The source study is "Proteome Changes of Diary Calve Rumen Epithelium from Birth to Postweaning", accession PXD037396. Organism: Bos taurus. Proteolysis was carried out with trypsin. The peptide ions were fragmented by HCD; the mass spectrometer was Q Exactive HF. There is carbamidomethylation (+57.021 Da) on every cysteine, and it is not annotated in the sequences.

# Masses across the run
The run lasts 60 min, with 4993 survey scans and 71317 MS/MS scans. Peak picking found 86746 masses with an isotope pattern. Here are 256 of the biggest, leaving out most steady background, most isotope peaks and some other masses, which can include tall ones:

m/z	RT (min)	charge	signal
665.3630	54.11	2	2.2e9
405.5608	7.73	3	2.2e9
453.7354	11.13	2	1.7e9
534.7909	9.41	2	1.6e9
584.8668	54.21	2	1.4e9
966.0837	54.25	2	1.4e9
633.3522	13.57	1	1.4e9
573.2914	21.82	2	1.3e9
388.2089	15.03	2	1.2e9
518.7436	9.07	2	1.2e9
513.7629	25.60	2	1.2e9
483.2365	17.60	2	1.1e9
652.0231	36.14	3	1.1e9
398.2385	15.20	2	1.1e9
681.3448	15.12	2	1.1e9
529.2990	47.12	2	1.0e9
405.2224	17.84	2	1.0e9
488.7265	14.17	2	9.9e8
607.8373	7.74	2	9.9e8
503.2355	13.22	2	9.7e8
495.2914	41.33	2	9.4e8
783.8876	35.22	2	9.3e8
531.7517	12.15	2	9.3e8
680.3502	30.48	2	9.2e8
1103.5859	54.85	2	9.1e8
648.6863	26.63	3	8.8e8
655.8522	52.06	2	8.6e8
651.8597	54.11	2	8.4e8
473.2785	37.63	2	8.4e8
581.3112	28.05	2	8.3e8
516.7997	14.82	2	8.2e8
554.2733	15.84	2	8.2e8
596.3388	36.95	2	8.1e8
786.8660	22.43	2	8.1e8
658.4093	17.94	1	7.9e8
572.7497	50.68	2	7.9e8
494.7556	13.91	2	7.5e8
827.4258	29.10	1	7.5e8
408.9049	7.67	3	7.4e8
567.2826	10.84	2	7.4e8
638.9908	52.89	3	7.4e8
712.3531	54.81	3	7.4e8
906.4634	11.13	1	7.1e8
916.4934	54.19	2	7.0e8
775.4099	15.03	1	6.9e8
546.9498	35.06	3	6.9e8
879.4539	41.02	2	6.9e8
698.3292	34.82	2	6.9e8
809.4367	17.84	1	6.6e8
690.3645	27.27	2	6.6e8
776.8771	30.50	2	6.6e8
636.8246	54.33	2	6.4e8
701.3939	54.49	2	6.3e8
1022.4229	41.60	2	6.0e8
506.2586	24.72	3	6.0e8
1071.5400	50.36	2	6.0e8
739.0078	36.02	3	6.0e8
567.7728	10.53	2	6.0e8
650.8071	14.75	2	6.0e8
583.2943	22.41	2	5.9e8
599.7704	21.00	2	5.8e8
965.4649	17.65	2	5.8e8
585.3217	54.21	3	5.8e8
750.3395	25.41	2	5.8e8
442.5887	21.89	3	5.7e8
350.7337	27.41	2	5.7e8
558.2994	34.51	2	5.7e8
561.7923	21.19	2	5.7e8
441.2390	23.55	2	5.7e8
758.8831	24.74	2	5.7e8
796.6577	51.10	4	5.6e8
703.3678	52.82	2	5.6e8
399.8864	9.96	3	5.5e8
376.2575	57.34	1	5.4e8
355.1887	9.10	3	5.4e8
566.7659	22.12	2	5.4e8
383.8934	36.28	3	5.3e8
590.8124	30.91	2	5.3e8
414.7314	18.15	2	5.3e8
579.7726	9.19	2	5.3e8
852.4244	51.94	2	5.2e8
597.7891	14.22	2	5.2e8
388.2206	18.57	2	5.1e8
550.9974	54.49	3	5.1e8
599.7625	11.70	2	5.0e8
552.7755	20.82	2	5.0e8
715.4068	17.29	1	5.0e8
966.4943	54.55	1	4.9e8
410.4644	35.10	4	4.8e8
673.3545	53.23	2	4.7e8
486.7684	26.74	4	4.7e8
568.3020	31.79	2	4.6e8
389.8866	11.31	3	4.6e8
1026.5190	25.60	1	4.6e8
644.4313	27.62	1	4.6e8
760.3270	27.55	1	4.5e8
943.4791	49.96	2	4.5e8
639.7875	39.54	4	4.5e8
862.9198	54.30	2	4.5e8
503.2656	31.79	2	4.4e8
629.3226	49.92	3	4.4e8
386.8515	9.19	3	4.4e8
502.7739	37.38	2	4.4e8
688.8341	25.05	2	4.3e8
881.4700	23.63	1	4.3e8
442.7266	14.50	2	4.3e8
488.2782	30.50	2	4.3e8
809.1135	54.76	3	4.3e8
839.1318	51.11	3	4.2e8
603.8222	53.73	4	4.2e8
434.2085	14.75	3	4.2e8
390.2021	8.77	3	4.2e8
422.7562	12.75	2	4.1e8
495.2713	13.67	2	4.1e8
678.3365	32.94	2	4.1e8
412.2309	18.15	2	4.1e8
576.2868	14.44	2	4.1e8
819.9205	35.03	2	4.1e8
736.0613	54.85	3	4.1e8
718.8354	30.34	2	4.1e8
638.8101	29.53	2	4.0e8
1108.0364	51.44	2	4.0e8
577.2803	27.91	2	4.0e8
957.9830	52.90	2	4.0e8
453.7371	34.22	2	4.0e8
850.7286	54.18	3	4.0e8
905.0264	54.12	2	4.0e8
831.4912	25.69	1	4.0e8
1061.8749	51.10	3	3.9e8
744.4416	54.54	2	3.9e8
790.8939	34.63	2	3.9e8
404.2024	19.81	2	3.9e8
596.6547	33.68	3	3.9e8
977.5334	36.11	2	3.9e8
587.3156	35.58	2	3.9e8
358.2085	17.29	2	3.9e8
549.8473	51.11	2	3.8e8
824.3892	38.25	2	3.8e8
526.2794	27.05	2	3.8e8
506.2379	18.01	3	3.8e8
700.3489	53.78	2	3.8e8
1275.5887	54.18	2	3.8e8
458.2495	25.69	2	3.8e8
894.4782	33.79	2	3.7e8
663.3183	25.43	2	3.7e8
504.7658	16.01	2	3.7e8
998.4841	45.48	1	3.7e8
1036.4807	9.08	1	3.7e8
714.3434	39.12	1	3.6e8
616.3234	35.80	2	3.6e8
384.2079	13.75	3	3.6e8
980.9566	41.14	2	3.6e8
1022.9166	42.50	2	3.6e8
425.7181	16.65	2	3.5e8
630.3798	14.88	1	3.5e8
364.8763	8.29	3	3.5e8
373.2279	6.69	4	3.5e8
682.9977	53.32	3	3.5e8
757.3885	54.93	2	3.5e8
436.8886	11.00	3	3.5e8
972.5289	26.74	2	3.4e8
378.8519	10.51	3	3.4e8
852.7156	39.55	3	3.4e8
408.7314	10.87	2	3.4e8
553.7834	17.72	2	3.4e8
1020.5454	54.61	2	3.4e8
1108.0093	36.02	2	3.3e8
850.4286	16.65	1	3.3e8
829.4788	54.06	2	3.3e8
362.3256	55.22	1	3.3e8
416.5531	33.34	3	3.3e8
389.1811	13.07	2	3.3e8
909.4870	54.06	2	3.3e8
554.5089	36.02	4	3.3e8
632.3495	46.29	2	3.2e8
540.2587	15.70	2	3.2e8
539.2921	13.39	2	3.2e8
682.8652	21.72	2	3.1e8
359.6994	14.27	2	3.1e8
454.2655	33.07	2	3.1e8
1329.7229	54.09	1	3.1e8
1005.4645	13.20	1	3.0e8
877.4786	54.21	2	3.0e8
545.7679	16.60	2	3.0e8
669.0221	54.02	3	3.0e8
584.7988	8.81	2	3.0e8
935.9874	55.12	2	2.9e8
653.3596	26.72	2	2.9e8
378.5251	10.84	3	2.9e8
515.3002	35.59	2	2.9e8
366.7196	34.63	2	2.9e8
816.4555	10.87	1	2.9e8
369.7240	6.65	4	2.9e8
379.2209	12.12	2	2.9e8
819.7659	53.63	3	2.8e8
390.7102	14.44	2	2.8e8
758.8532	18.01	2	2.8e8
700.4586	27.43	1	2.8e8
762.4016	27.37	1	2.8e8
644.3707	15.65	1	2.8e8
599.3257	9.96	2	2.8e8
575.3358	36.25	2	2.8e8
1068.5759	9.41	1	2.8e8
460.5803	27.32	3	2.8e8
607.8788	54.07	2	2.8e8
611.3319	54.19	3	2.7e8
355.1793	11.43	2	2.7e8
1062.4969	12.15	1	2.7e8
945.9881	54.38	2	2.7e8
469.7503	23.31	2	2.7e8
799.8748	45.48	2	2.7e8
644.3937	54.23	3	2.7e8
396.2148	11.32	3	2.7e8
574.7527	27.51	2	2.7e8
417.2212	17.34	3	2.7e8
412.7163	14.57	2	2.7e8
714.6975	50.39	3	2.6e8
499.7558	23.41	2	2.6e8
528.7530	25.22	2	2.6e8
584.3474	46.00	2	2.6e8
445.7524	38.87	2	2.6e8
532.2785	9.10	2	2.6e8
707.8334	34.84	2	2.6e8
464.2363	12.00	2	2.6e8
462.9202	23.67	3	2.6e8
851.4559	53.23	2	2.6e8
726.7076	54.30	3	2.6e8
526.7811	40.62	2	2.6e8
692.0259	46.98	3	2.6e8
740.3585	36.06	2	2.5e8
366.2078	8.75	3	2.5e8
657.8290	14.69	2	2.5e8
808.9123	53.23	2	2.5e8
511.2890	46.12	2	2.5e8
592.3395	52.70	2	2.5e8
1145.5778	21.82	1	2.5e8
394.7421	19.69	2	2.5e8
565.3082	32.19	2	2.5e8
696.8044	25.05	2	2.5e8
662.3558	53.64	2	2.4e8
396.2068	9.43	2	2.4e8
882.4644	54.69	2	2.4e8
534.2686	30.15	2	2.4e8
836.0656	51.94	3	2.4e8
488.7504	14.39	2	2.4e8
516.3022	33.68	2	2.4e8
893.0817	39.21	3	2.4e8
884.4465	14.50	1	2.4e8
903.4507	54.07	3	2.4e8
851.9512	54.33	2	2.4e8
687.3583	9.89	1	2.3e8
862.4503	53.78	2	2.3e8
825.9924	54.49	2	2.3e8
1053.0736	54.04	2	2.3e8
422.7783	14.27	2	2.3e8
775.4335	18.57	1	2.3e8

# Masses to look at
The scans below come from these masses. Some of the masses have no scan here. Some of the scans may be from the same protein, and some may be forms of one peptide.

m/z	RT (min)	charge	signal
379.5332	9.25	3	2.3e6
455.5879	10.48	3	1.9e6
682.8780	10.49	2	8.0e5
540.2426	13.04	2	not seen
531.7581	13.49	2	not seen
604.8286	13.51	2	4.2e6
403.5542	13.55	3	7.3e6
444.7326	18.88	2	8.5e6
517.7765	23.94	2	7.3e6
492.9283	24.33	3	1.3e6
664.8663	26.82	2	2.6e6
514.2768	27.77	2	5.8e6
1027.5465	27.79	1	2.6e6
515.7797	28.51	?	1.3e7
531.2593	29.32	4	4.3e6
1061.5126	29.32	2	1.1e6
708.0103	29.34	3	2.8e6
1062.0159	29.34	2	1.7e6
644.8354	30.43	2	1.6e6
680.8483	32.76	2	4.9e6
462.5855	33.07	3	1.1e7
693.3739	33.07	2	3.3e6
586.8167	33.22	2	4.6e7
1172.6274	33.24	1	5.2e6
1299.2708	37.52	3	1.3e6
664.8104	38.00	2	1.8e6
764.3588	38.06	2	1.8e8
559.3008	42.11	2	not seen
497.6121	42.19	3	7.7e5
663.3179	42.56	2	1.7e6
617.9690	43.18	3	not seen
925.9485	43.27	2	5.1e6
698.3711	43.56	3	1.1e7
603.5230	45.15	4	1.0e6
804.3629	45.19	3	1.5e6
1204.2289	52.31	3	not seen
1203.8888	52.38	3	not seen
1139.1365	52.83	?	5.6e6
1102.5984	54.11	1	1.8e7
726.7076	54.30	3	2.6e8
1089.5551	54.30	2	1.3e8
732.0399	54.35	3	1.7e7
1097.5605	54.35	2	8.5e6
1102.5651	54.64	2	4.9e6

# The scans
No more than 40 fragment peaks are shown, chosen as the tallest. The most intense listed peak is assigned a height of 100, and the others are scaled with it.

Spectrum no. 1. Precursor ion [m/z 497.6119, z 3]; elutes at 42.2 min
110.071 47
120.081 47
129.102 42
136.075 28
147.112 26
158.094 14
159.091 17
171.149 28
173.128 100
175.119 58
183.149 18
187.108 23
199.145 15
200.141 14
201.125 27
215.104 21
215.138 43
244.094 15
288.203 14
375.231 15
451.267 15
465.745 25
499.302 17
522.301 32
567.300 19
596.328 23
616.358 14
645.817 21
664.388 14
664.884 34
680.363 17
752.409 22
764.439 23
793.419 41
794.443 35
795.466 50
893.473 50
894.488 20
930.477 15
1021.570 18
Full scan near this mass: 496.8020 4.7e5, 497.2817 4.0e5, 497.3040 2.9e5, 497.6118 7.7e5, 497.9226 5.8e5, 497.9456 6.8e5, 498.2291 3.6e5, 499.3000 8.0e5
Annotated peaks:
mz,ion
175.119,y1 +R
288.203,y2 +L
451.267,y3 +Y
522.301,y4 +A
893.473,y7 +EEL
1021.570,y8 +K
158.094,y1-NH3
680.363,y11-H2O^2
215.138,a2
136.075,imm(Y)
Interpretation: IENLKEELAYLR
Posterior probability: 0.99

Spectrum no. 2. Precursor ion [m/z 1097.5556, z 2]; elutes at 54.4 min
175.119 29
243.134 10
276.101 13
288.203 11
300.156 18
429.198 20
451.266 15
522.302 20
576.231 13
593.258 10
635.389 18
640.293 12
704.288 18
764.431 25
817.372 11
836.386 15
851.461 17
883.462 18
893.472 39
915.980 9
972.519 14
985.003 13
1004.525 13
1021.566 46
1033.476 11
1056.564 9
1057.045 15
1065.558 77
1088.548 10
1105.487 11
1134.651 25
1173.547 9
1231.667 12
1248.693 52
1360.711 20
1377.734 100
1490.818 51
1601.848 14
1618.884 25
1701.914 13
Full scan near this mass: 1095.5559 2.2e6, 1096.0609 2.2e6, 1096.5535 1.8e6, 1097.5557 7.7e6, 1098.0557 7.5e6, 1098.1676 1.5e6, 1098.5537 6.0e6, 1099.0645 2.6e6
Compared with scan 1, the neutral mass is about 703.28 Da heavier. Recurring here: that scan's y1, y2, y3, y4, y7 and y8.
Annotated peaks:
mz,ion
175.119,y1 +R
288.203,y2 +L
451.266,y3 +Y
522.302,y4 +A
635.389,y5 +L
764.431,y6 +E
893.472,y7 +E
1021.566,y8 +K
1134.651,y9 +L
1248.693,y10 +N
1377.734,y11 +E
1490.818,y12 +I
1618.884,y13 +Q
883.462,y14^2 +M(ox)
1004.525,y16^2 +LE
300.156,b3 +ADL
429.198,b4 +E
576.231,b5 +M(ox)
704.288,b6 +Q
817.372,b7 +I
1173.547,b10 +ENL
1231.667,y10-NH3
1360.711,y11-NH3
1601.848,y13-NH3
1701.914,y14-CH4SO
851.461,y14-CH4SO^2
972.519,y16-CH4SO^2
640.293,b6-CH4SO
1065.558,precursor-CH4SO^2
1088.548,precursor-H2O^2
243.134,internal-LE
276.101,internal-M(ox)Q
Interpretation: ADLEM(ox)QIENLKEELAYLR
Posterior probability: 0.99

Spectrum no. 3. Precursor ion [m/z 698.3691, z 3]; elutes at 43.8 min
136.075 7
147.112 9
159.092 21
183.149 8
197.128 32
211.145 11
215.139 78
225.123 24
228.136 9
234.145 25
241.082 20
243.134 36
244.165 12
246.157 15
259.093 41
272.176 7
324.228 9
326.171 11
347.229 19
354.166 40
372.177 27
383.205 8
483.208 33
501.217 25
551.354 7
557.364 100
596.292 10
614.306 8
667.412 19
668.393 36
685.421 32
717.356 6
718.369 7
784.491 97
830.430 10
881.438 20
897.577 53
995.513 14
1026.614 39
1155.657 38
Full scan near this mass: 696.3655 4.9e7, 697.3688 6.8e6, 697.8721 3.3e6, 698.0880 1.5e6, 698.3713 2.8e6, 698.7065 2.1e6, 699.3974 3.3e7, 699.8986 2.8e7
Annotated peaks:
mz,ion
246.157,y2 +AR
717.356,y6
830.430,y7 +L
Interpretation: IHTATVDNANLLLQIDN(deam)AR
Posterior probability: 0.30

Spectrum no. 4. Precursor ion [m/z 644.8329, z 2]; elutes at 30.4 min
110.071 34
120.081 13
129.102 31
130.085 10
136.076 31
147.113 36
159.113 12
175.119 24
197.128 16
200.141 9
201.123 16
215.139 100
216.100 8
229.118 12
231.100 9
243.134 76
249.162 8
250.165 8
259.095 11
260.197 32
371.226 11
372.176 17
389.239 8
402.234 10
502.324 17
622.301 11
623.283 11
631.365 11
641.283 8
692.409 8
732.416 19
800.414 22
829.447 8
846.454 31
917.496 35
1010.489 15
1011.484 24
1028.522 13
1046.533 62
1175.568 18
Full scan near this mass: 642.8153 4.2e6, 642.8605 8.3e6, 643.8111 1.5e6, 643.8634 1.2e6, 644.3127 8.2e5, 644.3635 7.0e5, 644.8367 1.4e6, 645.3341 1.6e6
Annotated peaks:
mz,ion
147.113,y1 +K
260.197,y2 +L
389.239,y3 +E
502.324,y4 +L
631.365,y5 +E
732.416,y6 +T
846.454,y7 +N
917.496,y8 +A
1046.533,y9 +E
1175.568,y10 +E
243.134,b2 +LE
372.176,b3 +E
129.102,y1-H2O
130.085,y1-NH3
371.226,y3-H2O
1028.522,y9-H2O
641.283,b6-NH3
215.139,a2
216.100,internal-NT
Interpretation: LEEANTELELK
Posterior probability: 0.99

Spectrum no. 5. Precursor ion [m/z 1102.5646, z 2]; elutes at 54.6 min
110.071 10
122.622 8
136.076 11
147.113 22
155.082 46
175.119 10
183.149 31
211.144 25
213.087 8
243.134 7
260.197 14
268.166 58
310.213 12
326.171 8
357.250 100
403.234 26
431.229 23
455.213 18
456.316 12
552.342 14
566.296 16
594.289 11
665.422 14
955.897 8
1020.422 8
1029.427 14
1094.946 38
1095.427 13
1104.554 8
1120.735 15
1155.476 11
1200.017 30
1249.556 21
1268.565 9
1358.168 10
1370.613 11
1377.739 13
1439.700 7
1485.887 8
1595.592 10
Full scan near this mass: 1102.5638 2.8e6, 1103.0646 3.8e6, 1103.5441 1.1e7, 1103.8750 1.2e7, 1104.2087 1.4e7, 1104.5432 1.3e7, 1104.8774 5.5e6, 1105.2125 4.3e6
Annotated peaks:
mz,ion
175.119,y1 +R
1377.739,y11
213.087,b2 +(+26)-AD
326.171,b3 +L
455.213,b4 +E
136.076,imm(Y)
Interpretation: (+26)-ADLEMQIENLKEELAYLR
Posterior probability: 0.30

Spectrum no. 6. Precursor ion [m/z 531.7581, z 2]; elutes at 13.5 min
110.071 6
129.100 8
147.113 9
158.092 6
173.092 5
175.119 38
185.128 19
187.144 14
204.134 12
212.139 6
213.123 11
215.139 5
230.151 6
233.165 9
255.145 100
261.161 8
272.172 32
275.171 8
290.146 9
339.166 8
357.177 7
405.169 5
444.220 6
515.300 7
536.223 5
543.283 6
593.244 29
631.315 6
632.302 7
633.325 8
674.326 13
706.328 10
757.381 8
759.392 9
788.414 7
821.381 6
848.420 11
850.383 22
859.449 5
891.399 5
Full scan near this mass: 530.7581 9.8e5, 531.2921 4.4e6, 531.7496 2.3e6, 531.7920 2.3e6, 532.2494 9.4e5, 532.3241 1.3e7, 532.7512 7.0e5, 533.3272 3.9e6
Annotated peaks:
mz,ion
175.119,y1 +R
536.223,y5
593.244,y6 +G
706.328,y7 +L
850.383,y9 +GS
213.123,b2 +(+26)-VS
357.177,b4 +GS
158.092,y1-NH3
339.166,b4-H2O
185.128,a2
Interpretation: (+26)-VSGSLGGGSCR
Posterior probability: 0.85

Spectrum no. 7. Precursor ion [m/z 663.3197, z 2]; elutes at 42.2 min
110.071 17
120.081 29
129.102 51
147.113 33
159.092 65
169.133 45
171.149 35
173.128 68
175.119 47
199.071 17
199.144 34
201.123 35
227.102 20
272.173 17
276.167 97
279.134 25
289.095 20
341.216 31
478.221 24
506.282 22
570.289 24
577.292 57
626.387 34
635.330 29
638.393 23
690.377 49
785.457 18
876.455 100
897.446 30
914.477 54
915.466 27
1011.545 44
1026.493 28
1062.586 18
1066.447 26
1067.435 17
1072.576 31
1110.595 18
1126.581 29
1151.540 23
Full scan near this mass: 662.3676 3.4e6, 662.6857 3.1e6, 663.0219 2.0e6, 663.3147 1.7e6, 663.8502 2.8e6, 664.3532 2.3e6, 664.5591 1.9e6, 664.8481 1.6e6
Annotated peaks:
mz,ion
147.113,y1 +K
897.446,y7
1026.493,y8 +E
570.289,y9^2 +L
1066.447,b9
129.102,y1-H2O
Interpretation: ADLEMQIENLK and a sodium ion in place of a proton (+21.982 Da), position not fixed by the fragments
Posterior probability: 0.40

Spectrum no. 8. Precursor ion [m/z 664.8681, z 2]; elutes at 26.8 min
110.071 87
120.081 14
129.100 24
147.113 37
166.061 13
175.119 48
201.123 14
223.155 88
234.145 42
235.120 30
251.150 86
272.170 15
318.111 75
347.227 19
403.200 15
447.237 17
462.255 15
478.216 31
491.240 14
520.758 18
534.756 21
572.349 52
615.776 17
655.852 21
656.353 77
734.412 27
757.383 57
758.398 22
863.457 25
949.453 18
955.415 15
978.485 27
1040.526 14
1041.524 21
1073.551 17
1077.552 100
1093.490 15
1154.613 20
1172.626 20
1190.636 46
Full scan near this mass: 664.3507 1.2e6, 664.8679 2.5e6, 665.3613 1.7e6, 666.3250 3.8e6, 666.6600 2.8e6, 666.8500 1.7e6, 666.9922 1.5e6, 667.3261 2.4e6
Annotated peaks:
mz,ion
175.119,y1 +R
572.349,y5
1073.551,y10
1172.626,y11 +V
757.383,b7
1041.524,b10 +ING
1154.613,b11 +L
655.852,precursor-H2O^2
656.353,precursor-NH3^2
Interpretation: RVSVEADINGLR
Posterior probability: 0.85

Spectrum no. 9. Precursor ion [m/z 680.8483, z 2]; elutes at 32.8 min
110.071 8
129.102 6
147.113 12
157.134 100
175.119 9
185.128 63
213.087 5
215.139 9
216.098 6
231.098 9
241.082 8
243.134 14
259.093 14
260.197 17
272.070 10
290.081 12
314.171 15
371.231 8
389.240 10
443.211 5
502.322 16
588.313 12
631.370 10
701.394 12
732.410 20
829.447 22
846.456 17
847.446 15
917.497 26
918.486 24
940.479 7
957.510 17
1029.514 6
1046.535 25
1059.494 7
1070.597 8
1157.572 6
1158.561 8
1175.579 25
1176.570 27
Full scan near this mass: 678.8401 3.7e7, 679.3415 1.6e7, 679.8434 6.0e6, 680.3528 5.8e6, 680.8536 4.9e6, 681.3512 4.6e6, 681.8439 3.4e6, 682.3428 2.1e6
Annotated peaks:
mz,ion
147.113,y1 +K
260.197,y2 +L
389.240,y3 +E
502.322,y4 +L
631.370,y5 +E
732.410,y6 +T
846.456,y7 +N
917.497,y8 +A
1046.535,y9 +E
1175.579,y10 +E
185.128,b2 +AL
314.171,b3 +E
443.211,b4 +E
129.102,y1-H2O
371.231,y3-H2O
1029.514,y9-NH3
1157.572,y10-H2O
1158.561,y10-NH3
157.134,a2
213.087,internal-TE-H2O
215.139,internal-LE-CO
216.098,internal-NT
231.098,internal-TE
241.082,internal-EE-H2O
243.134,internal-LE
259.093,internal-EE
Interpretation: ALEEANTELELK with an M+1 precursor
Posterior probability: 0.90

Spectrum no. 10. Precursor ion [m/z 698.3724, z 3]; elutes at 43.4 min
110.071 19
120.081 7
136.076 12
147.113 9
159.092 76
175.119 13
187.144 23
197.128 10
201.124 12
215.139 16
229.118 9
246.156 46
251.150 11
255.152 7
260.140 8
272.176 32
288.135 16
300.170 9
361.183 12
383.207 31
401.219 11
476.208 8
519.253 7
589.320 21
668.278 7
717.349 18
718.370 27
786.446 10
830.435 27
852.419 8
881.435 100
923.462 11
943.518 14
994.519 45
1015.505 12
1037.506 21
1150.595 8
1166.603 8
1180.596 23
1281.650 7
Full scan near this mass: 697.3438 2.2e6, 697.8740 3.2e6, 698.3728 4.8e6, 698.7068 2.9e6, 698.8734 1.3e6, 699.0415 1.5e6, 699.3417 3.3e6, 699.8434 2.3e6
Annotated peaks:
mz,ion
175.119,y1 +R
246.156,y2 +A
361.183,y3 +N(deam)
476.208,y4 +D
717.349,y6 +QI
830.435,y7 +L
943.518,y8 +L
251.150,b2 +IH
852.419,b8
923.462,b9 +A
1037.506,b10 +N
519.253,b10^2
1150.595,b11 +L
110.071,imm(H)
Interpretation: IHTATVDNANLLLQIDN(deam)AR
Posterior probability: 0.99

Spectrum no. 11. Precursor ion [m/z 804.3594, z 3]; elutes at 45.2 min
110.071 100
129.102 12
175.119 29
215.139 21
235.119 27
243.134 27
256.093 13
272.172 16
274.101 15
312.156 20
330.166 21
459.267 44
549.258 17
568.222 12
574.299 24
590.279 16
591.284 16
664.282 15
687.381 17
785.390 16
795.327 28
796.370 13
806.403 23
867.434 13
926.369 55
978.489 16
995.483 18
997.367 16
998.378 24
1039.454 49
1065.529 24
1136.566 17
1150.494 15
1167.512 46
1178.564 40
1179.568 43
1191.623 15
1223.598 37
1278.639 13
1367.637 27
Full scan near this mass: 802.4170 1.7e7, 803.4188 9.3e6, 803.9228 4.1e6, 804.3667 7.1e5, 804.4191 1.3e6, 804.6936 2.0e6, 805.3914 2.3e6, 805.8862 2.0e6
Annotated peaks:
mz,ion
175.119,y1 +R
459.267,y5
574.299,y6 +N(deam)
687.381,y7 +L
1178.564,y11
235.119,b2 +HP
110.071,imm(H)
1179.568,y11 iso1
Interpretation: HPDEMSWNHVSMCILN(deam)GGGIR
Posterior probability: 0.90

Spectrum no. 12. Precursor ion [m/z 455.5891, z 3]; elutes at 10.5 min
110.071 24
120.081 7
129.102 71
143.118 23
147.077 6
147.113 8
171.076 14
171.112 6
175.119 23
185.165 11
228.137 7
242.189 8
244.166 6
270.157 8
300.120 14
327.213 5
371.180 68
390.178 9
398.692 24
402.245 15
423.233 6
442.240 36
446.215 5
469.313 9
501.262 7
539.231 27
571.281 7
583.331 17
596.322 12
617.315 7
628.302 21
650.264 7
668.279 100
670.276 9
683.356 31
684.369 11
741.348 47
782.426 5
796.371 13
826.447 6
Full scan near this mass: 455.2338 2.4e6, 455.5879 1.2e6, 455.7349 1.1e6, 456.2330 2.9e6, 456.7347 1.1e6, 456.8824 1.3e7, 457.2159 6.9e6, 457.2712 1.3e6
Annotated peaks:
mz,ion
175.119,y1 +R
402.245,y4 +GGL
270.157,y5^2 +H
596.322,y6 +G
683.356,y7 +S
782.426,y8 +V
327.213,b3 +RGL
228.137,b4^2 +Q
583.331,b5 +Q
826.447,b8 +VSG
110.071,imm(H)
Interpretation: RGLQQVSGHGGLR
Posterior probability: 0.99

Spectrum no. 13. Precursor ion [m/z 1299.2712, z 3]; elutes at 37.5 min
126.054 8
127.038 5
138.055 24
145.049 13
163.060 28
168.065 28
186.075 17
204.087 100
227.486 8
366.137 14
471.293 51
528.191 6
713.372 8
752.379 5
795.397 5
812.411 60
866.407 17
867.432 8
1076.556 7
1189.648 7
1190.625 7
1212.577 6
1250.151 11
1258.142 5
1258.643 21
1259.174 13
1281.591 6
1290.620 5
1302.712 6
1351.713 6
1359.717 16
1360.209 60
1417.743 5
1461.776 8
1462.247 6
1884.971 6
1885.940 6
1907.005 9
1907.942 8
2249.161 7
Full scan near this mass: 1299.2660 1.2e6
Annotated peaks:
mz,ion
471.293,y4
812.411,y7 +PED
752.379,b8
866.407,b9 +N
1076.556,b11 +PI
1189.648,b12 +L
1302.712,b13 +L
795.397,y7-NH3
138.055,HexNAc fragment oxonium
168.065,HexNAc-2H2O oxonium
186.075,HexNAc-H2O oxonium
204.087,HexNAc oxonium
366.137,HexHexNAc oxonium
528.191,Hex2HexNAc oxonium
1258.142,Y0^2
1359.717,Y1^2
1258.643,Y0^2 iso1
1360.209,Y1^2 iso1
Interpretation: GNVVTSHGNPILLN(HexNAc2Hex6)SSIPEDPNIK with an M+2 precursor
Posterior probability: 0.90

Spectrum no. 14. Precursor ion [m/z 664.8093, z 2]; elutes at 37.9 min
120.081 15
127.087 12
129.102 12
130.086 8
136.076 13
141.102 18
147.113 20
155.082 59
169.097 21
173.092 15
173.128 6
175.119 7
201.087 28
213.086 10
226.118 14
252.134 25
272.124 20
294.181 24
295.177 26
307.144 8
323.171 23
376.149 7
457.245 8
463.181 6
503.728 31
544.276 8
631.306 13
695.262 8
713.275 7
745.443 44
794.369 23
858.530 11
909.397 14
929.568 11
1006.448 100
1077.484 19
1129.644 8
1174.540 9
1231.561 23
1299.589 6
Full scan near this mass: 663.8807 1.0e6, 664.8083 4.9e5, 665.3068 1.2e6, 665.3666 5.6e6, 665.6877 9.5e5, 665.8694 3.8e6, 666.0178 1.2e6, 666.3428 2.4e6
Annotated peaks:
mz,ion
147.113,y1 +K
294.181,y2 +F
457.245,y3 +Y
544.276,y4 +S
631.306,y5 +S
794.369,y6 +Y
909.397,y7 +D
1006.448,y8 +P
503.728,y8^2
1077.484,y9 +A
1174.540,y10 +P
1231.561,y11 +G
155.082,b2 +PG
252.134,b3 +P
323.171,b4 +A
129.102,y1-H2O
130.086,y1-NH3
127.087,a2
295.177,a4
141.102,internal-PA-CO
169.097,internal-PA
213.086,internal-PD
226.118,internal-GPA
376.149,internal-PDY
463.181,internal-PDYS
713.275,internal-PDYSSY
120.081,imm(F)
136.076,imm(Y)
Interpretation: PGPAPDYSSYFK
Posterior probability: 0.99

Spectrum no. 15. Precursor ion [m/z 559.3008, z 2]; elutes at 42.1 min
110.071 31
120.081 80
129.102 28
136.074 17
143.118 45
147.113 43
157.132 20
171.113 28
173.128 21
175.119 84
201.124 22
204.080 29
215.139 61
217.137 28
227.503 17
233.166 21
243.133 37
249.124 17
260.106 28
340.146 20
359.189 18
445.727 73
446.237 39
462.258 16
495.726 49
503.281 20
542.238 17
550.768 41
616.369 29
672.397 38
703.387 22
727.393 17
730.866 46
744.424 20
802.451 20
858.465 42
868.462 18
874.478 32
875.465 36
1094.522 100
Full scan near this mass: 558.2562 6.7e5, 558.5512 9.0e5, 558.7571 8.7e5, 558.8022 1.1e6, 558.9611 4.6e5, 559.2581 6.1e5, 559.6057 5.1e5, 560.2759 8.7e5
Annotated peaks:
mz,ion
147.113,y1 +K
503.281,y4 +ENL
616.369,y5 +I
744.424,y6 +Q
875.465,y7 +M
243.133,b2 +LE
129.102,y1-H2O
727.393,y6-NH3
215.139,a2
Interpretation: LEMQIENLK
Posterior probability: 0.99

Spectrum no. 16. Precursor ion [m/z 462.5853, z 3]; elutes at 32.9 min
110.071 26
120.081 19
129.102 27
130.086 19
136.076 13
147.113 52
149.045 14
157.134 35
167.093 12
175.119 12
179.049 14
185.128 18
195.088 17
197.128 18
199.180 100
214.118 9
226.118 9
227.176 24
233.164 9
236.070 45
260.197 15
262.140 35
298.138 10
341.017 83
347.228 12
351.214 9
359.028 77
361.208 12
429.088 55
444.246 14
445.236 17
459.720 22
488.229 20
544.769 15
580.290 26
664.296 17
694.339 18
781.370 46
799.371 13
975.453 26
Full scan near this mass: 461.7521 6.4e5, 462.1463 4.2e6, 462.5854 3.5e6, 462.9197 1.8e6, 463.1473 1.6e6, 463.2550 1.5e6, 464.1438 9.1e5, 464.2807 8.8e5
Annotated peaks:
mz,ion
147.113,y1 +K
262.140,y2 +D
361.208,y3 +V
694.339,y6 +GFE
781.370,y7 +S
459.720,y8^2 +H
975.453,y9 +G
488.229,y9^2
544.769,y10^2 +L
580.290,y11^2 +A
227.176,b2 +II
129.102,y1-H2O
130.086,y1-NH3
199.180,a2
157.134,internal-IA-CO
167.093,internal-GH-CO
185.128,internal-IA
195.088,internal-GH
110.071,imm(H)
120.081,imm(F)
Interpretation: IIALGHSGFEVDK
Posterior probability: 0.99

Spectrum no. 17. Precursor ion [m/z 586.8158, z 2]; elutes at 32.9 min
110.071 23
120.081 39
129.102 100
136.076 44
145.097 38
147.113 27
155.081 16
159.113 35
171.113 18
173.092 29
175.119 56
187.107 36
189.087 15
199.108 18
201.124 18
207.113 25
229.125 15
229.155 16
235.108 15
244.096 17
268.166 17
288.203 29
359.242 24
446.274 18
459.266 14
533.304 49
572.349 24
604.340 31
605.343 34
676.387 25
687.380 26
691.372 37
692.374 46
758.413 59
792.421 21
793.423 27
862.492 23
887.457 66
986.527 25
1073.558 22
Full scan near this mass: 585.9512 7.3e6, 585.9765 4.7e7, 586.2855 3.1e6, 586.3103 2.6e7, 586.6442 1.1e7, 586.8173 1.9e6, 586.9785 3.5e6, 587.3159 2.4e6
Relative to scan 8, the neutral mass is about 156.10 Da lighter. Shared peaks include that scan's y1, y5 and y10.
Annotated peaks:
mz,ion
175.119,y1 +R
288.203,y2 +L
459.266,y4 +NG
572.349,y5 +I
687.380,y6 +D
758.413,y7 +A
887.457,y8 +E
986.527,y9 +V
1073.558,y10 +S
187.107,b2 +VS
268.166,b3-H2O
159.113,a2
Interpretation: VSVEADINGLR
Posterior probability: 0.99

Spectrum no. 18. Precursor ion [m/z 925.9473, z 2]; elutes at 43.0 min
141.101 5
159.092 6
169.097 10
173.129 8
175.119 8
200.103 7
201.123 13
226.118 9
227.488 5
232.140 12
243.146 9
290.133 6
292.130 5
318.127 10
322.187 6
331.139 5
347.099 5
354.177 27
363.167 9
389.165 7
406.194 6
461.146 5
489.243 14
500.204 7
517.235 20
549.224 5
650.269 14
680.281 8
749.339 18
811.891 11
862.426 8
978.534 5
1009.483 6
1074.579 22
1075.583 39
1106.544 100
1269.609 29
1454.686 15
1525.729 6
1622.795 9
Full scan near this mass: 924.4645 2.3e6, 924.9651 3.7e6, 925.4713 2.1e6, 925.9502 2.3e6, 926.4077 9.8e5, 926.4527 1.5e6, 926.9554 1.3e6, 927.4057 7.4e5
Annotated peaks:
mz,ion
175.119,y1 +R
232.140,y2 +G
549.224,y5 +SDD
650.269,y6 +T
749.339,y7 +V
862.426,y8 +I
1009.483,y9 +F
1106.544,y10 +P
1269.609,y11 +Y
1454.686,y13 +GQ
1525.729,y14 +A
811.891,y15^2 +P
201.123,a2
141.101,internal-PA-CO
169.097,internal-PA
226.118,internal-PAG
292.130,internal-QY
354.177,internal-PAGQ
517.235,internal-PAGQY
Interpretation: EVPAGQYPFIVTSDDGR
Posterior probability: 0.99

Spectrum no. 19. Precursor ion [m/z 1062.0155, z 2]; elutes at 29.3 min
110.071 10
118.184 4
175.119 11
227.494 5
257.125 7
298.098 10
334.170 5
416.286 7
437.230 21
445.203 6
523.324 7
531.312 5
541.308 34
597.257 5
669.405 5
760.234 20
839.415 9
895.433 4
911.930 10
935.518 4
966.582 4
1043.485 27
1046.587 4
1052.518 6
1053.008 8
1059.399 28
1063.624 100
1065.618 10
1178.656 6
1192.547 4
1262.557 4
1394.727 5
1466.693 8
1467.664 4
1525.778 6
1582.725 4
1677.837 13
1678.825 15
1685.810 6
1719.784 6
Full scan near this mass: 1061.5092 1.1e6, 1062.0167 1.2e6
Annotated peaks:
mz,ion
175.119,y1 +R
541.308,y5
669.405,y6 +K
966.582,y9 +PTV
1063.624,y10 +P
1178.656,y11 +D
1394.727,y13 +TD
1525.778,y14 +M
1685.810,y15 +C
911.930,y16^2 +H
437.230,b3 +WLH
597.257,b4 +C
1059.399,b8
1046.587,y10-NH3
1052.518,precursor-H2O^2
1053.008,precursor-NH3^2
298.098,internal-HC
523.324,internal-PPTVK
110.071,imm(H)
Interpretation: WLHCMTDDPPTVKPPTAR with an M+1 precursor
Posterior probability: 0.99

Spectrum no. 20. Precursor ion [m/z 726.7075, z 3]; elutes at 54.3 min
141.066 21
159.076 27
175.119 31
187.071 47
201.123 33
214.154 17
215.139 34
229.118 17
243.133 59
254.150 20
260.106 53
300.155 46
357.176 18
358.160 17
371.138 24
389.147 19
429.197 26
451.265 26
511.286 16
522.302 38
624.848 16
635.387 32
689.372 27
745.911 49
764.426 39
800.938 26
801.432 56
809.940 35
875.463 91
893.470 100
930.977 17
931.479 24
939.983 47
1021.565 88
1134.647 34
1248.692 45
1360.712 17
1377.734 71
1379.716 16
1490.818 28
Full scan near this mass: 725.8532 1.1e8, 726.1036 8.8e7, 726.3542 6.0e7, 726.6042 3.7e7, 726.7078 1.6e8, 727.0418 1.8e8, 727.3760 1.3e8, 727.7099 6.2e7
Relative to scan 2, the neutral mass is about 16.00 Da lighter. The peaks in common include that scan's y5, y6, y7, y8, y9, y10, y11 and y12. Moved by the same mass, divided by the ion's charge: that scan's y14^2 to 875.463.
Annotated peaks:
mz,ion
175.119,y1 +R
451.265,y3 +YL
522.302,y4 +A
635.387,y5 +L
764.426,y6 +E
893.470,y7 +E
1021.565,y8 +K
511.286,y8^2
1134.647,y9 +L
1248.692,y10 +N
624.848,y10^2
1377.734,y11 +E
689.372,y11^2
1490.818,y12 +I
745.911,y12^2
809.940,y13^2 +Q
875.463,y14^2 +M
939.983,y15^2 +E
187.071,b2 +AD
300.155,b3 +L
429.197,b4 +E
1360.712,y11-NH3
800.938,y13-H2O^2
801.432,y13-NH3^2
930.977,y15-H2O^2
931.479,y15-NH3^2
159.076,a2
201.123,internal-DL-CO
215.139,internal-LE-CO
229.118,internal-DL
243.133,internal-LE
260.106,internal-MQ
357.176,internal-IEN
358.160,internal-DLE
371.138,internal-EMQ-H2O
389.147,internal-EMQ
Interpretation: ADLEMQIENLKEELAYLR
Posterior probability: 0.99

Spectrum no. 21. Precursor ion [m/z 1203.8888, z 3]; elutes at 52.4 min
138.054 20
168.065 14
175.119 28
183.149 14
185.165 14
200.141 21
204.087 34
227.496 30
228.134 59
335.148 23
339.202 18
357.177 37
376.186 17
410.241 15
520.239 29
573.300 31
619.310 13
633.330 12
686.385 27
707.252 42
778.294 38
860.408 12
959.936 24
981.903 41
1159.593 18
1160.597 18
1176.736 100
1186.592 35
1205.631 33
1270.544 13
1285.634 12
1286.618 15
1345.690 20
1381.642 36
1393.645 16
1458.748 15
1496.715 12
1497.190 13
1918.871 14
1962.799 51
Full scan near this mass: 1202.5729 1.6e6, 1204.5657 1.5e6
Annotated peaks:
mz,ion
175.119,y1 +R
335.148,y2 +C
707.252,y5 +PCD
778.294,y6 +A
1962.799,y17
981.903,y17^2
228.134,b2 +NL
357.177,b3 +E
520.239,b4 +Y
619.310,b5 +V
200.141,a2
339.202,internal-PIQ
410.241,internal-PIQA
573.300,internal-PIQAY
686.385,internal-PIQAYI
Interpretation: NLEYVTEPIQAYIIPSGDAHQSEYIAPCDCR
Posterior probability: 0.90

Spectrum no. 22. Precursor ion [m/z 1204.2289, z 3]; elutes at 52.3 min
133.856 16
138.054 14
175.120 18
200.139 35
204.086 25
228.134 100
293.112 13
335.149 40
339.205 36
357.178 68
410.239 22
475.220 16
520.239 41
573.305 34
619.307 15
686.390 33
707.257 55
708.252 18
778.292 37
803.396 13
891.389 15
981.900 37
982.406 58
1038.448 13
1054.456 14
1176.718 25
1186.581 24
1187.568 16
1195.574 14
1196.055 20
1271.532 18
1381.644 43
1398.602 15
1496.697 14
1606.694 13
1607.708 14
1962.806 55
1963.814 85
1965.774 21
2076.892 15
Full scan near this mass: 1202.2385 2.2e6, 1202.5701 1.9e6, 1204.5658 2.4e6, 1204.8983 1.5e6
Annotated peaks:
mz,ion
175.120,y1 +R
335.149,y2 +C
707.257,y5 +PCD
778.292,y6 +A
891.389,y7 +I
1054.456,y8 +Y
1606.694,y13
1962.806,y17
981.900,y17^2
1038.448,y18^2 +I
228.134,b2 +NL
357.178,b3 +E
520.239,b4 +Y
619.307,b5 +V
200.139,a2
293.112,internal-EY
339.205,internal-PIQ
410.239,internal-PIQA
573.305,internal-PIQAY
686.390,internal-PIQAYI
982.406,y17^2 iso1
1607.708,y13 iso1
1963.814,y17 iso1
Interpretation: NLEYVTEPIQAYIIPSGDAHQSEYIAPCDCR with an M+1 precursor
Posterior probability: 0.45
Other possibilities: NLEYVTEPIQ(deam)AYIIPSGDAHQSEYIAPCDCR 0.40
The 1 Da shift has two readings: isotope or deamidation.

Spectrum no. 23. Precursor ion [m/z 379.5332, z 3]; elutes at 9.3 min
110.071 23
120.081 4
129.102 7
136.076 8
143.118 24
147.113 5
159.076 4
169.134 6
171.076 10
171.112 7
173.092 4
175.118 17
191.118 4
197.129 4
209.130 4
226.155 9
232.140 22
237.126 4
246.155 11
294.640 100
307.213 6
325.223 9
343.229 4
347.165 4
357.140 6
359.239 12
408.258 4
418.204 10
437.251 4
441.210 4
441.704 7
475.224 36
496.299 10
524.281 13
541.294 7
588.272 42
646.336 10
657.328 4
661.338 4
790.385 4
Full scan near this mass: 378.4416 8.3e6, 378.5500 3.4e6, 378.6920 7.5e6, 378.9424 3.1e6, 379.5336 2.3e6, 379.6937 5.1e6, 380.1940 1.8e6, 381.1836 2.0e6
Annotated peaks:
mz,ion
175.118,y1 +R
437.251,y3 +VY
524.281,y4 +S
661.338,y5 +H
790.385,y6 +E
110.071,imm(H)
120.081,imm(F)
136.076,imm(Y)
Interpretation: KAFEHSVYR
Posterior probability: 0.99

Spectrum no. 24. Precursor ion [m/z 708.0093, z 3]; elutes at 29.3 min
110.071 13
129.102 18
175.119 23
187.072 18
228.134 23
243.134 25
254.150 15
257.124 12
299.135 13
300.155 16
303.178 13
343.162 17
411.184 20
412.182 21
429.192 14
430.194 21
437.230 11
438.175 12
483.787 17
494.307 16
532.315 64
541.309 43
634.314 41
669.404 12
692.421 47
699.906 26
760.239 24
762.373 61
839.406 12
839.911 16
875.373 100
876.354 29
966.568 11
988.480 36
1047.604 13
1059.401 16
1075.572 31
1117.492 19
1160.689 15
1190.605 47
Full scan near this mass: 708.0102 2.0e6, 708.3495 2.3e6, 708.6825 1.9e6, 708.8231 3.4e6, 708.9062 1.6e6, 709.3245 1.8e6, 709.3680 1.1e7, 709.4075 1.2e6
Annotated peaks:
mz,ion
175.119,y1 +R
541.309,y5
669.404,y6 +K
966.568,y9 +PTV
483.787,y9^2
532.315,y10^2 +P
437.230,b3 +WLH
299.135,b4^2 +C
1059.401,b8
411.184,internal-LHC
110.071,imm(H)
Interpretation: WLHCMTDDPPTVKPPTAR
Posterior probability: 0.90

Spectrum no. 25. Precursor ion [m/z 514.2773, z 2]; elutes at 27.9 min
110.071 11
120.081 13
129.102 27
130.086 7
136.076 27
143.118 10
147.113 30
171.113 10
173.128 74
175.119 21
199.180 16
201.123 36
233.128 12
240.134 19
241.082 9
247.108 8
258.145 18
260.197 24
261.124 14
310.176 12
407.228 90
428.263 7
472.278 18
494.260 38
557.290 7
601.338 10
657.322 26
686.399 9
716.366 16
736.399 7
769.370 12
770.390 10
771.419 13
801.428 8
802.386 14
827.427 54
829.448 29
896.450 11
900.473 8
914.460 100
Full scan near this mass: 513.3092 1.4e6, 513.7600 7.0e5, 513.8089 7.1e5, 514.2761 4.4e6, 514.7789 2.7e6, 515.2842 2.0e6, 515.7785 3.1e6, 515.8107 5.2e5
Annotated peaks:
mz,ion
147.113,y1 +K
310.176,y2 +Y
407.228,y3 +P
494.260,y4 +S
657.322,y5 +Y
827.427,y7 +GL
914.460,y8 +S
201.123,b2 +IS
258.145,b3 +G
129.102,y1-H2O
130.086,y1-NH3
896.450,y8-H2O
240.134,b3-H2O
173.128,a2
143.118,internal-GL-CO
171.113,internal-GL
233.128,internal-PY-CO
261.124,internal-PY
136.076,imm(Y)
Interpretation: ISGLYSPYK
Posterior probability: 0.99

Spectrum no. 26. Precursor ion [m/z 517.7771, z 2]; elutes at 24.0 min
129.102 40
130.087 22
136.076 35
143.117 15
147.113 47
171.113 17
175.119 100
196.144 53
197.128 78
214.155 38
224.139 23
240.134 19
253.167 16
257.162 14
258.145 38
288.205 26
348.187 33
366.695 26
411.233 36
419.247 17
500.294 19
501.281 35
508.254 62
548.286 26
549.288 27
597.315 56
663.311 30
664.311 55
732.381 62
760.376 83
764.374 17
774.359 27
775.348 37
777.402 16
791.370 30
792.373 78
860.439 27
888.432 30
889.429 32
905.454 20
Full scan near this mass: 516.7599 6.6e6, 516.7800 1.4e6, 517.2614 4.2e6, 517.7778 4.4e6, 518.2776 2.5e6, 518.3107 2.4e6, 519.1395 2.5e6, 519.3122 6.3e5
Annotated peaks:
mz,ion
147.113,y1 +K
411.233,b3 +(+26)-IRD
597.315,b4 +W
760.376,b5 +Y
888.432,b6 +Q
129.102,y1-H2O
130.087,y1-NH3
257.162,y2-H2O
258.145,y2-NH3
732.381,a5
860.439,a6
136.076,imm(Y)
889.429,b6 iso1
Interpretation: (+26)-IRDWYQK
Posterior probability: 0.35

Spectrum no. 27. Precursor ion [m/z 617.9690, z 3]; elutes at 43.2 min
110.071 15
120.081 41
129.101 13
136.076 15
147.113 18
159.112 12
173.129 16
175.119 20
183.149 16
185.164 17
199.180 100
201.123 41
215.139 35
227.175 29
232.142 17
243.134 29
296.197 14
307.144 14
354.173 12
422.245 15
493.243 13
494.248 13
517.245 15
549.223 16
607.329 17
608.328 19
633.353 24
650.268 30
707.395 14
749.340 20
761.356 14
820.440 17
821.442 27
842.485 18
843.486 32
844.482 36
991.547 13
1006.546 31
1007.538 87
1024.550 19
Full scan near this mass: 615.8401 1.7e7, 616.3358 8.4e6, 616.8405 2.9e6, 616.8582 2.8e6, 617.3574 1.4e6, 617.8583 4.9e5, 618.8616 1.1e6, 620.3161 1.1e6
Annotated peaks:
mz,ion
175.119,y1 +R
232.142,y2 +G
549.223,y5 +SDD
650.268,y6 +T
749.340,y7 +V
201.123,a2
354.173,internal-PAGQ
120.081,imm(F)
136.076,imm(Y)
Interpretation: EVPAGQYPFIVTSDDGR with an M+1 precursor
Posterior probability: 0.80

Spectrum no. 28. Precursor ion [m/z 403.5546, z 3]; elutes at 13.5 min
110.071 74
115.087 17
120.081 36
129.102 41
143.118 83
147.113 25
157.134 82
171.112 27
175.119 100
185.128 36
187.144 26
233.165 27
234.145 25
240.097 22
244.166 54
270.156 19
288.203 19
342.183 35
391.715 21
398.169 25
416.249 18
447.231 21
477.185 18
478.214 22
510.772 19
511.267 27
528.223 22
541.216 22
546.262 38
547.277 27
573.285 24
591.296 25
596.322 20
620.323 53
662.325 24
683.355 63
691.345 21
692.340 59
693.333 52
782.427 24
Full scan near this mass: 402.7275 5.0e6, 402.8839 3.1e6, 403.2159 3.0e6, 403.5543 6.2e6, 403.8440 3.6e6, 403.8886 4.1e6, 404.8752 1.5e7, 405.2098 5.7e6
Against scan 12, this peptide measures about 156.10 Da lighter. Shared peaks include scan 12's y1, y5^2, y6, y7 and y8. Shifted by that mass: that scan's b3 to 171.112 (b2 here).
Annotated peaks:
mz,ion
175.119,y1 +R
288.203,y2 +L
270.156,y5^2 +HGG
596.322,y6 +G
683.355,y7 +S
342.183,y7^2
782.427,y8 +V
391.715,y8^2
171.112,b2 +GL
447.231,y9-NH3^2
510.772,y10-H2O^2
511.267,y10-NH3^2
143.118,a2
110.071,imm(H)
Interpretation: GLQQVSGHGGLR
Posterior probability: 0.99

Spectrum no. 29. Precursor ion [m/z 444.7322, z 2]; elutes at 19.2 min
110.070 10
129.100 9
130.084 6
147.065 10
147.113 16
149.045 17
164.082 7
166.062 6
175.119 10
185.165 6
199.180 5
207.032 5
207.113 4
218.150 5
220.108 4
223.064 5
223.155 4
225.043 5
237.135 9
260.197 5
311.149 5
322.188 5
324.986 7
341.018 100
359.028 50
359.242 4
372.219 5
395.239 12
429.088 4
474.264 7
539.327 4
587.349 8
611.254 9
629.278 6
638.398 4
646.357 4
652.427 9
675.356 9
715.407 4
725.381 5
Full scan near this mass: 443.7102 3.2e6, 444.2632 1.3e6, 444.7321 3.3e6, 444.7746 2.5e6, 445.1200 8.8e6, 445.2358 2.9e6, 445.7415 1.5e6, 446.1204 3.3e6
Annotated peaks:
mz,ion
147.113,y1 +K
260.197,y2 +I
725.381,y7
164.082,b1 +(+26)-H
311.149,b2 +F
130.084,y1-NH3
611.254,b6-H2O
110.070,imm(H)
Interpretation: (+26)-HFSSGSIK
Posterior probability: 0.85

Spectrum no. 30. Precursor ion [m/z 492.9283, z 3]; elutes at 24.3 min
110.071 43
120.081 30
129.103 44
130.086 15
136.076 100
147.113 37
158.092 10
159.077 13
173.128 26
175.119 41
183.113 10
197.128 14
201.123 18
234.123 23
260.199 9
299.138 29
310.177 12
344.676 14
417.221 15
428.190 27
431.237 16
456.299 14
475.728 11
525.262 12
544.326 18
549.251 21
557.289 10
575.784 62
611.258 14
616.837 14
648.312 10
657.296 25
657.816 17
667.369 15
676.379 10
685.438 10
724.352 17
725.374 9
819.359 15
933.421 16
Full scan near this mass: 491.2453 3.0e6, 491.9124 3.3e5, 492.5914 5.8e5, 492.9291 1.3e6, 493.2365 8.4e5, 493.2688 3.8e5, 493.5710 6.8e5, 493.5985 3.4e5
Compared with scan 29, this peptide measures about 588.31 Da heavier. Recurring here: scan 29's y1, y2 and y7.
Annotated peaks:
mz,ion
147.113,y1 +K
260.199,y2 +I
725.374,y7
616.837,y11^2
667.369,y12^2 +T
129.103,y1-H2O
130.086,y1-NH3
110.071,imm(H)
120.081,imm(F)
Interpretation: (ac)-TTTIRHFSSGSIK
Posterior probability: 0.90

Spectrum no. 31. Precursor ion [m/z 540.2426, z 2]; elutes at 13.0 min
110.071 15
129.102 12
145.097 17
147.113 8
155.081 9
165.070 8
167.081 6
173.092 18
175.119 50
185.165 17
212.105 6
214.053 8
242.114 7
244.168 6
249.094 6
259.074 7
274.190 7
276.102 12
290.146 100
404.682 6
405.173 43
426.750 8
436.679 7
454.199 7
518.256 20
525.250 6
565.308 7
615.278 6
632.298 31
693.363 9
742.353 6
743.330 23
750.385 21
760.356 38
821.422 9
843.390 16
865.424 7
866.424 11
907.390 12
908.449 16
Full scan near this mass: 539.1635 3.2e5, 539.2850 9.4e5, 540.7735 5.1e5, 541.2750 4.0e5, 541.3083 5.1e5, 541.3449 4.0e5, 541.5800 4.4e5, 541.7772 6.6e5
Annotated peaks:
mz,ion
175.119,y1 +R
290.146,y2 +D
405.173,y3 +N(deam)
518.256,y4 +L
632.298,y5 +N
760.356,y6 +Q
907.390,y7 +M(ox)
454.199,y7^2
173.092,b2 +AT
615.278,y5-NH3
742.353,y6-H2O
743.330,y6-NH3
843.390,y7-CH4SO
155.081,b2-H2O
145.097,a2
276.102,internal-M(ox)Q
Interpretation: ATM(ox)QNLN(deam)DR
Posterior probability: 0.99

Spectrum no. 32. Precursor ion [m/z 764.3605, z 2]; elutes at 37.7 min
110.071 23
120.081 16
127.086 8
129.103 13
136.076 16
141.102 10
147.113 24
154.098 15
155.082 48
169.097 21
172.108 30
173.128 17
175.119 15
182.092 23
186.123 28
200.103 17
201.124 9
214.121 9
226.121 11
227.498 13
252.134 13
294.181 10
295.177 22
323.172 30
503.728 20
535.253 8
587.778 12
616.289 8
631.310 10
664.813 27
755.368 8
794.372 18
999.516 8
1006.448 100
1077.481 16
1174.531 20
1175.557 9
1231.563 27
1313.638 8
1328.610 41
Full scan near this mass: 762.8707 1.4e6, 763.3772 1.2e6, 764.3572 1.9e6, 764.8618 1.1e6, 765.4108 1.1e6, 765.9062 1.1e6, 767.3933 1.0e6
Relative to scan 14, this peptide measures about 199.10 Da heavier. Recurring here: that scan's y2, y5, y6, y8, y8^2, y9, y10 and y11.
Annotated peaks:
mz,ion
147.113,y1 +K
294.181,y2 +F
631.310,y5 +SSY
794.372,y6 +Y
1006.448,y8 +PD
503.728,y8^2
1077.481,y9 +A
1174.531,y10 +P
587.778,y10^2
1231.563,y11 +G
616.289,y11^2
1328.610,y12 +P
664.813,y12^2
200.103,b2 +QA
129.103,y1-H2O
182.092,b2-H2O
172.108,a2
755.368,precursor-H2O^2
127.086,internal-PG-CO
141.102,internal-AP-CO
155.082,internal-PG
169.097,internal-AP
226.121,internal-APG
252.134,internal-PGP
323.172,internal-APGP
535.253,internal-PGPAPD
120.081,imm(F)
136.076,imm(Y)
Interpretation: QAPGPAPDYSSYFK
Posterior probability: 0.99

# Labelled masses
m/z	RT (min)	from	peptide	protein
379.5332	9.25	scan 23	KAFEHSVYR	a variant or close relative of NT5E
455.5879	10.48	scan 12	RGLQQVSGHGGLR	NDUFA12
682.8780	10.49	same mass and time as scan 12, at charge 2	RGLQQVSGHGGLR	NDUFA12
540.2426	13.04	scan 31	ATM(ox)QNLN(deam)DR	KRT17 (or a close relative)
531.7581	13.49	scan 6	(+26)-VSGSLGGGSCR	KRT17 (or a close relative)
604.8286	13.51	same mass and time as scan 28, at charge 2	GLQQVSGHGGLR	NDUFA12
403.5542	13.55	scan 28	GLQQVSGHGGLR	NDUFA12
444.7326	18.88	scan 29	(+26)-HFSSGSIK	KRT17 (or a close relative)
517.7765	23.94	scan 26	(+26)-IRDWYQK (only a guess)	KRT17 (or a close relative), if the peptide is right
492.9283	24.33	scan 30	(ac)-TTTIRHFSSGSIK	KRT17 (or a close relative)
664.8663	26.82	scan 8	RVSVEADINGLR	KRT17 (or a close relative)
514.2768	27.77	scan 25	ISGLYSPYK	NT5E
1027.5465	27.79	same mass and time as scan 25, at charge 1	ISGLYSPYK	NT5E
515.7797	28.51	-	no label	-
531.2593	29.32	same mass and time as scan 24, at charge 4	WLHCMTDDPPTVKPPTAR	NDUFA12
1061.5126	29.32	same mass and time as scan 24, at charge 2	WLHCMTDDPPTVKPPTAR	NDUFA12
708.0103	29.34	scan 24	WLHCMTDDPPTVKPPTAR	NDUFA12
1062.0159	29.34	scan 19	WLHCMTDDPPTVKPPTAR with an M+1 precursor	NDUFA12
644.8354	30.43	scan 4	LEEANTELELK	KRT17 (or a close relative)
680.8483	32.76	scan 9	ALEEANTELELK with an M+1 precursor	KRT17 (or a close relative)
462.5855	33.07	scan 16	IIALGHSGFEVDK	NT5E
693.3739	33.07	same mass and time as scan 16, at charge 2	IIALGHSGFEVDK	NT5E
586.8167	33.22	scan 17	VSVEADINGLR	KRT17 (or a close relative)
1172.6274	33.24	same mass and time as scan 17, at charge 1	VSVEADINGLR	KRT17 (or a close relative)
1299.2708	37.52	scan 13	GNVVTSHGNPILLN(HexNAc2Hex6)SSIPEDPNIK with an M+2 precursor	NT5E
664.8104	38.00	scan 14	PGPAPDYSSYFK	KRT17 (or a close relative)
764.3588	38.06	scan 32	QAPGPAPDYSSYFK	KRT17 (or a close relative)
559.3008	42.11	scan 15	LEMQIENLK	KRT17 (or a close relative)
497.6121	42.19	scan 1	IENLKEELAYLR	KRT17 (or a close relative)
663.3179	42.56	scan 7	ADLEMQIENLK and a sodium ion in place of a proton (+21.982 Da), position not fixed by the fragments (only a guess)	KRT17 (or a close relative), if the peptide is right
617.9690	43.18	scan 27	EVPAGQYPFIVTSDDGR with an M+1 precursor (uncertain)	NT5E, if the peptide is right
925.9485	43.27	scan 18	EVPAGQYPFIVTSDDGR	NT5E
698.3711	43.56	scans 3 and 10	IHTATVDNANLLLQIDN(deam)AR	KRT17 (or a close relative)
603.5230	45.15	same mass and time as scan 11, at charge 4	HPDEMSWNHVSMCILN(deam)GGGIR	NT5E
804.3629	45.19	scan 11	HPDEMSWNHVSMCILN(deam)GGGIR	NT5E
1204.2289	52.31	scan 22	NLEYVTEPIQAYIIPSGDAHQSEYIAPCDCR with an M+1 precursor (uncertain)	XPNPEP1
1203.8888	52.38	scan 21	NLEYVTEPIQAYIIPSGDAHQSEYIAPCDCR	XPNPEP1
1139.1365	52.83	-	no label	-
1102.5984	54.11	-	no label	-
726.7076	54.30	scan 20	ADLEMQIENLKEELAYLR	KRT17 (or a close relative)
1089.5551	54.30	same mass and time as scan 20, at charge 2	ADLEMQIENLKEELAYLR	KRT17 (or a close relative)
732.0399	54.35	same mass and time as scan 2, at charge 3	ADLEM(ox)QIENLKEELAYLR	KRT17 (or a close relative)
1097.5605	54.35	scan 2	ADLEM(ox)QIENLKEELAYLR	KRT17 (or a close relative)
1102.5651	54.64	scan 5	(+26)-ADLEMQIENLKEELAYLR (only a guess)	KRT17 (or a close relative), if the peptide is right

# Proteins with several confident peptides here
- Scans 1, 2, 4, 6, 8, 9, 10, 14, 15, 17, 20, 29, 30, 31 and 32: 14 peptides of Keratin, type I cytoskeletal 17 (KRT17, A1L595). These scans cover residues 2-14, 29-39, 94-102, 112-123, 131-144, 153-171, 188-199 and 210-227 of its 441 residues. Scans 3, 5, 7 and 26 may belong here too.
- Scans 11, 13, 16, 18, 23 and 25: 6 peptides of 5'-nucleotidase (NT5E, Q05927) or of its close relatives. Scan 27 may belong here too.
- Scans 12, 19, 24 and 28: 3 peptides of NADH dehydrogenase [ubiquinone] 1 alpha subcomplex subunit 12 (NDUFA12, O97725). These scans cover residues 9-21 and 89-106 of its 145 residues.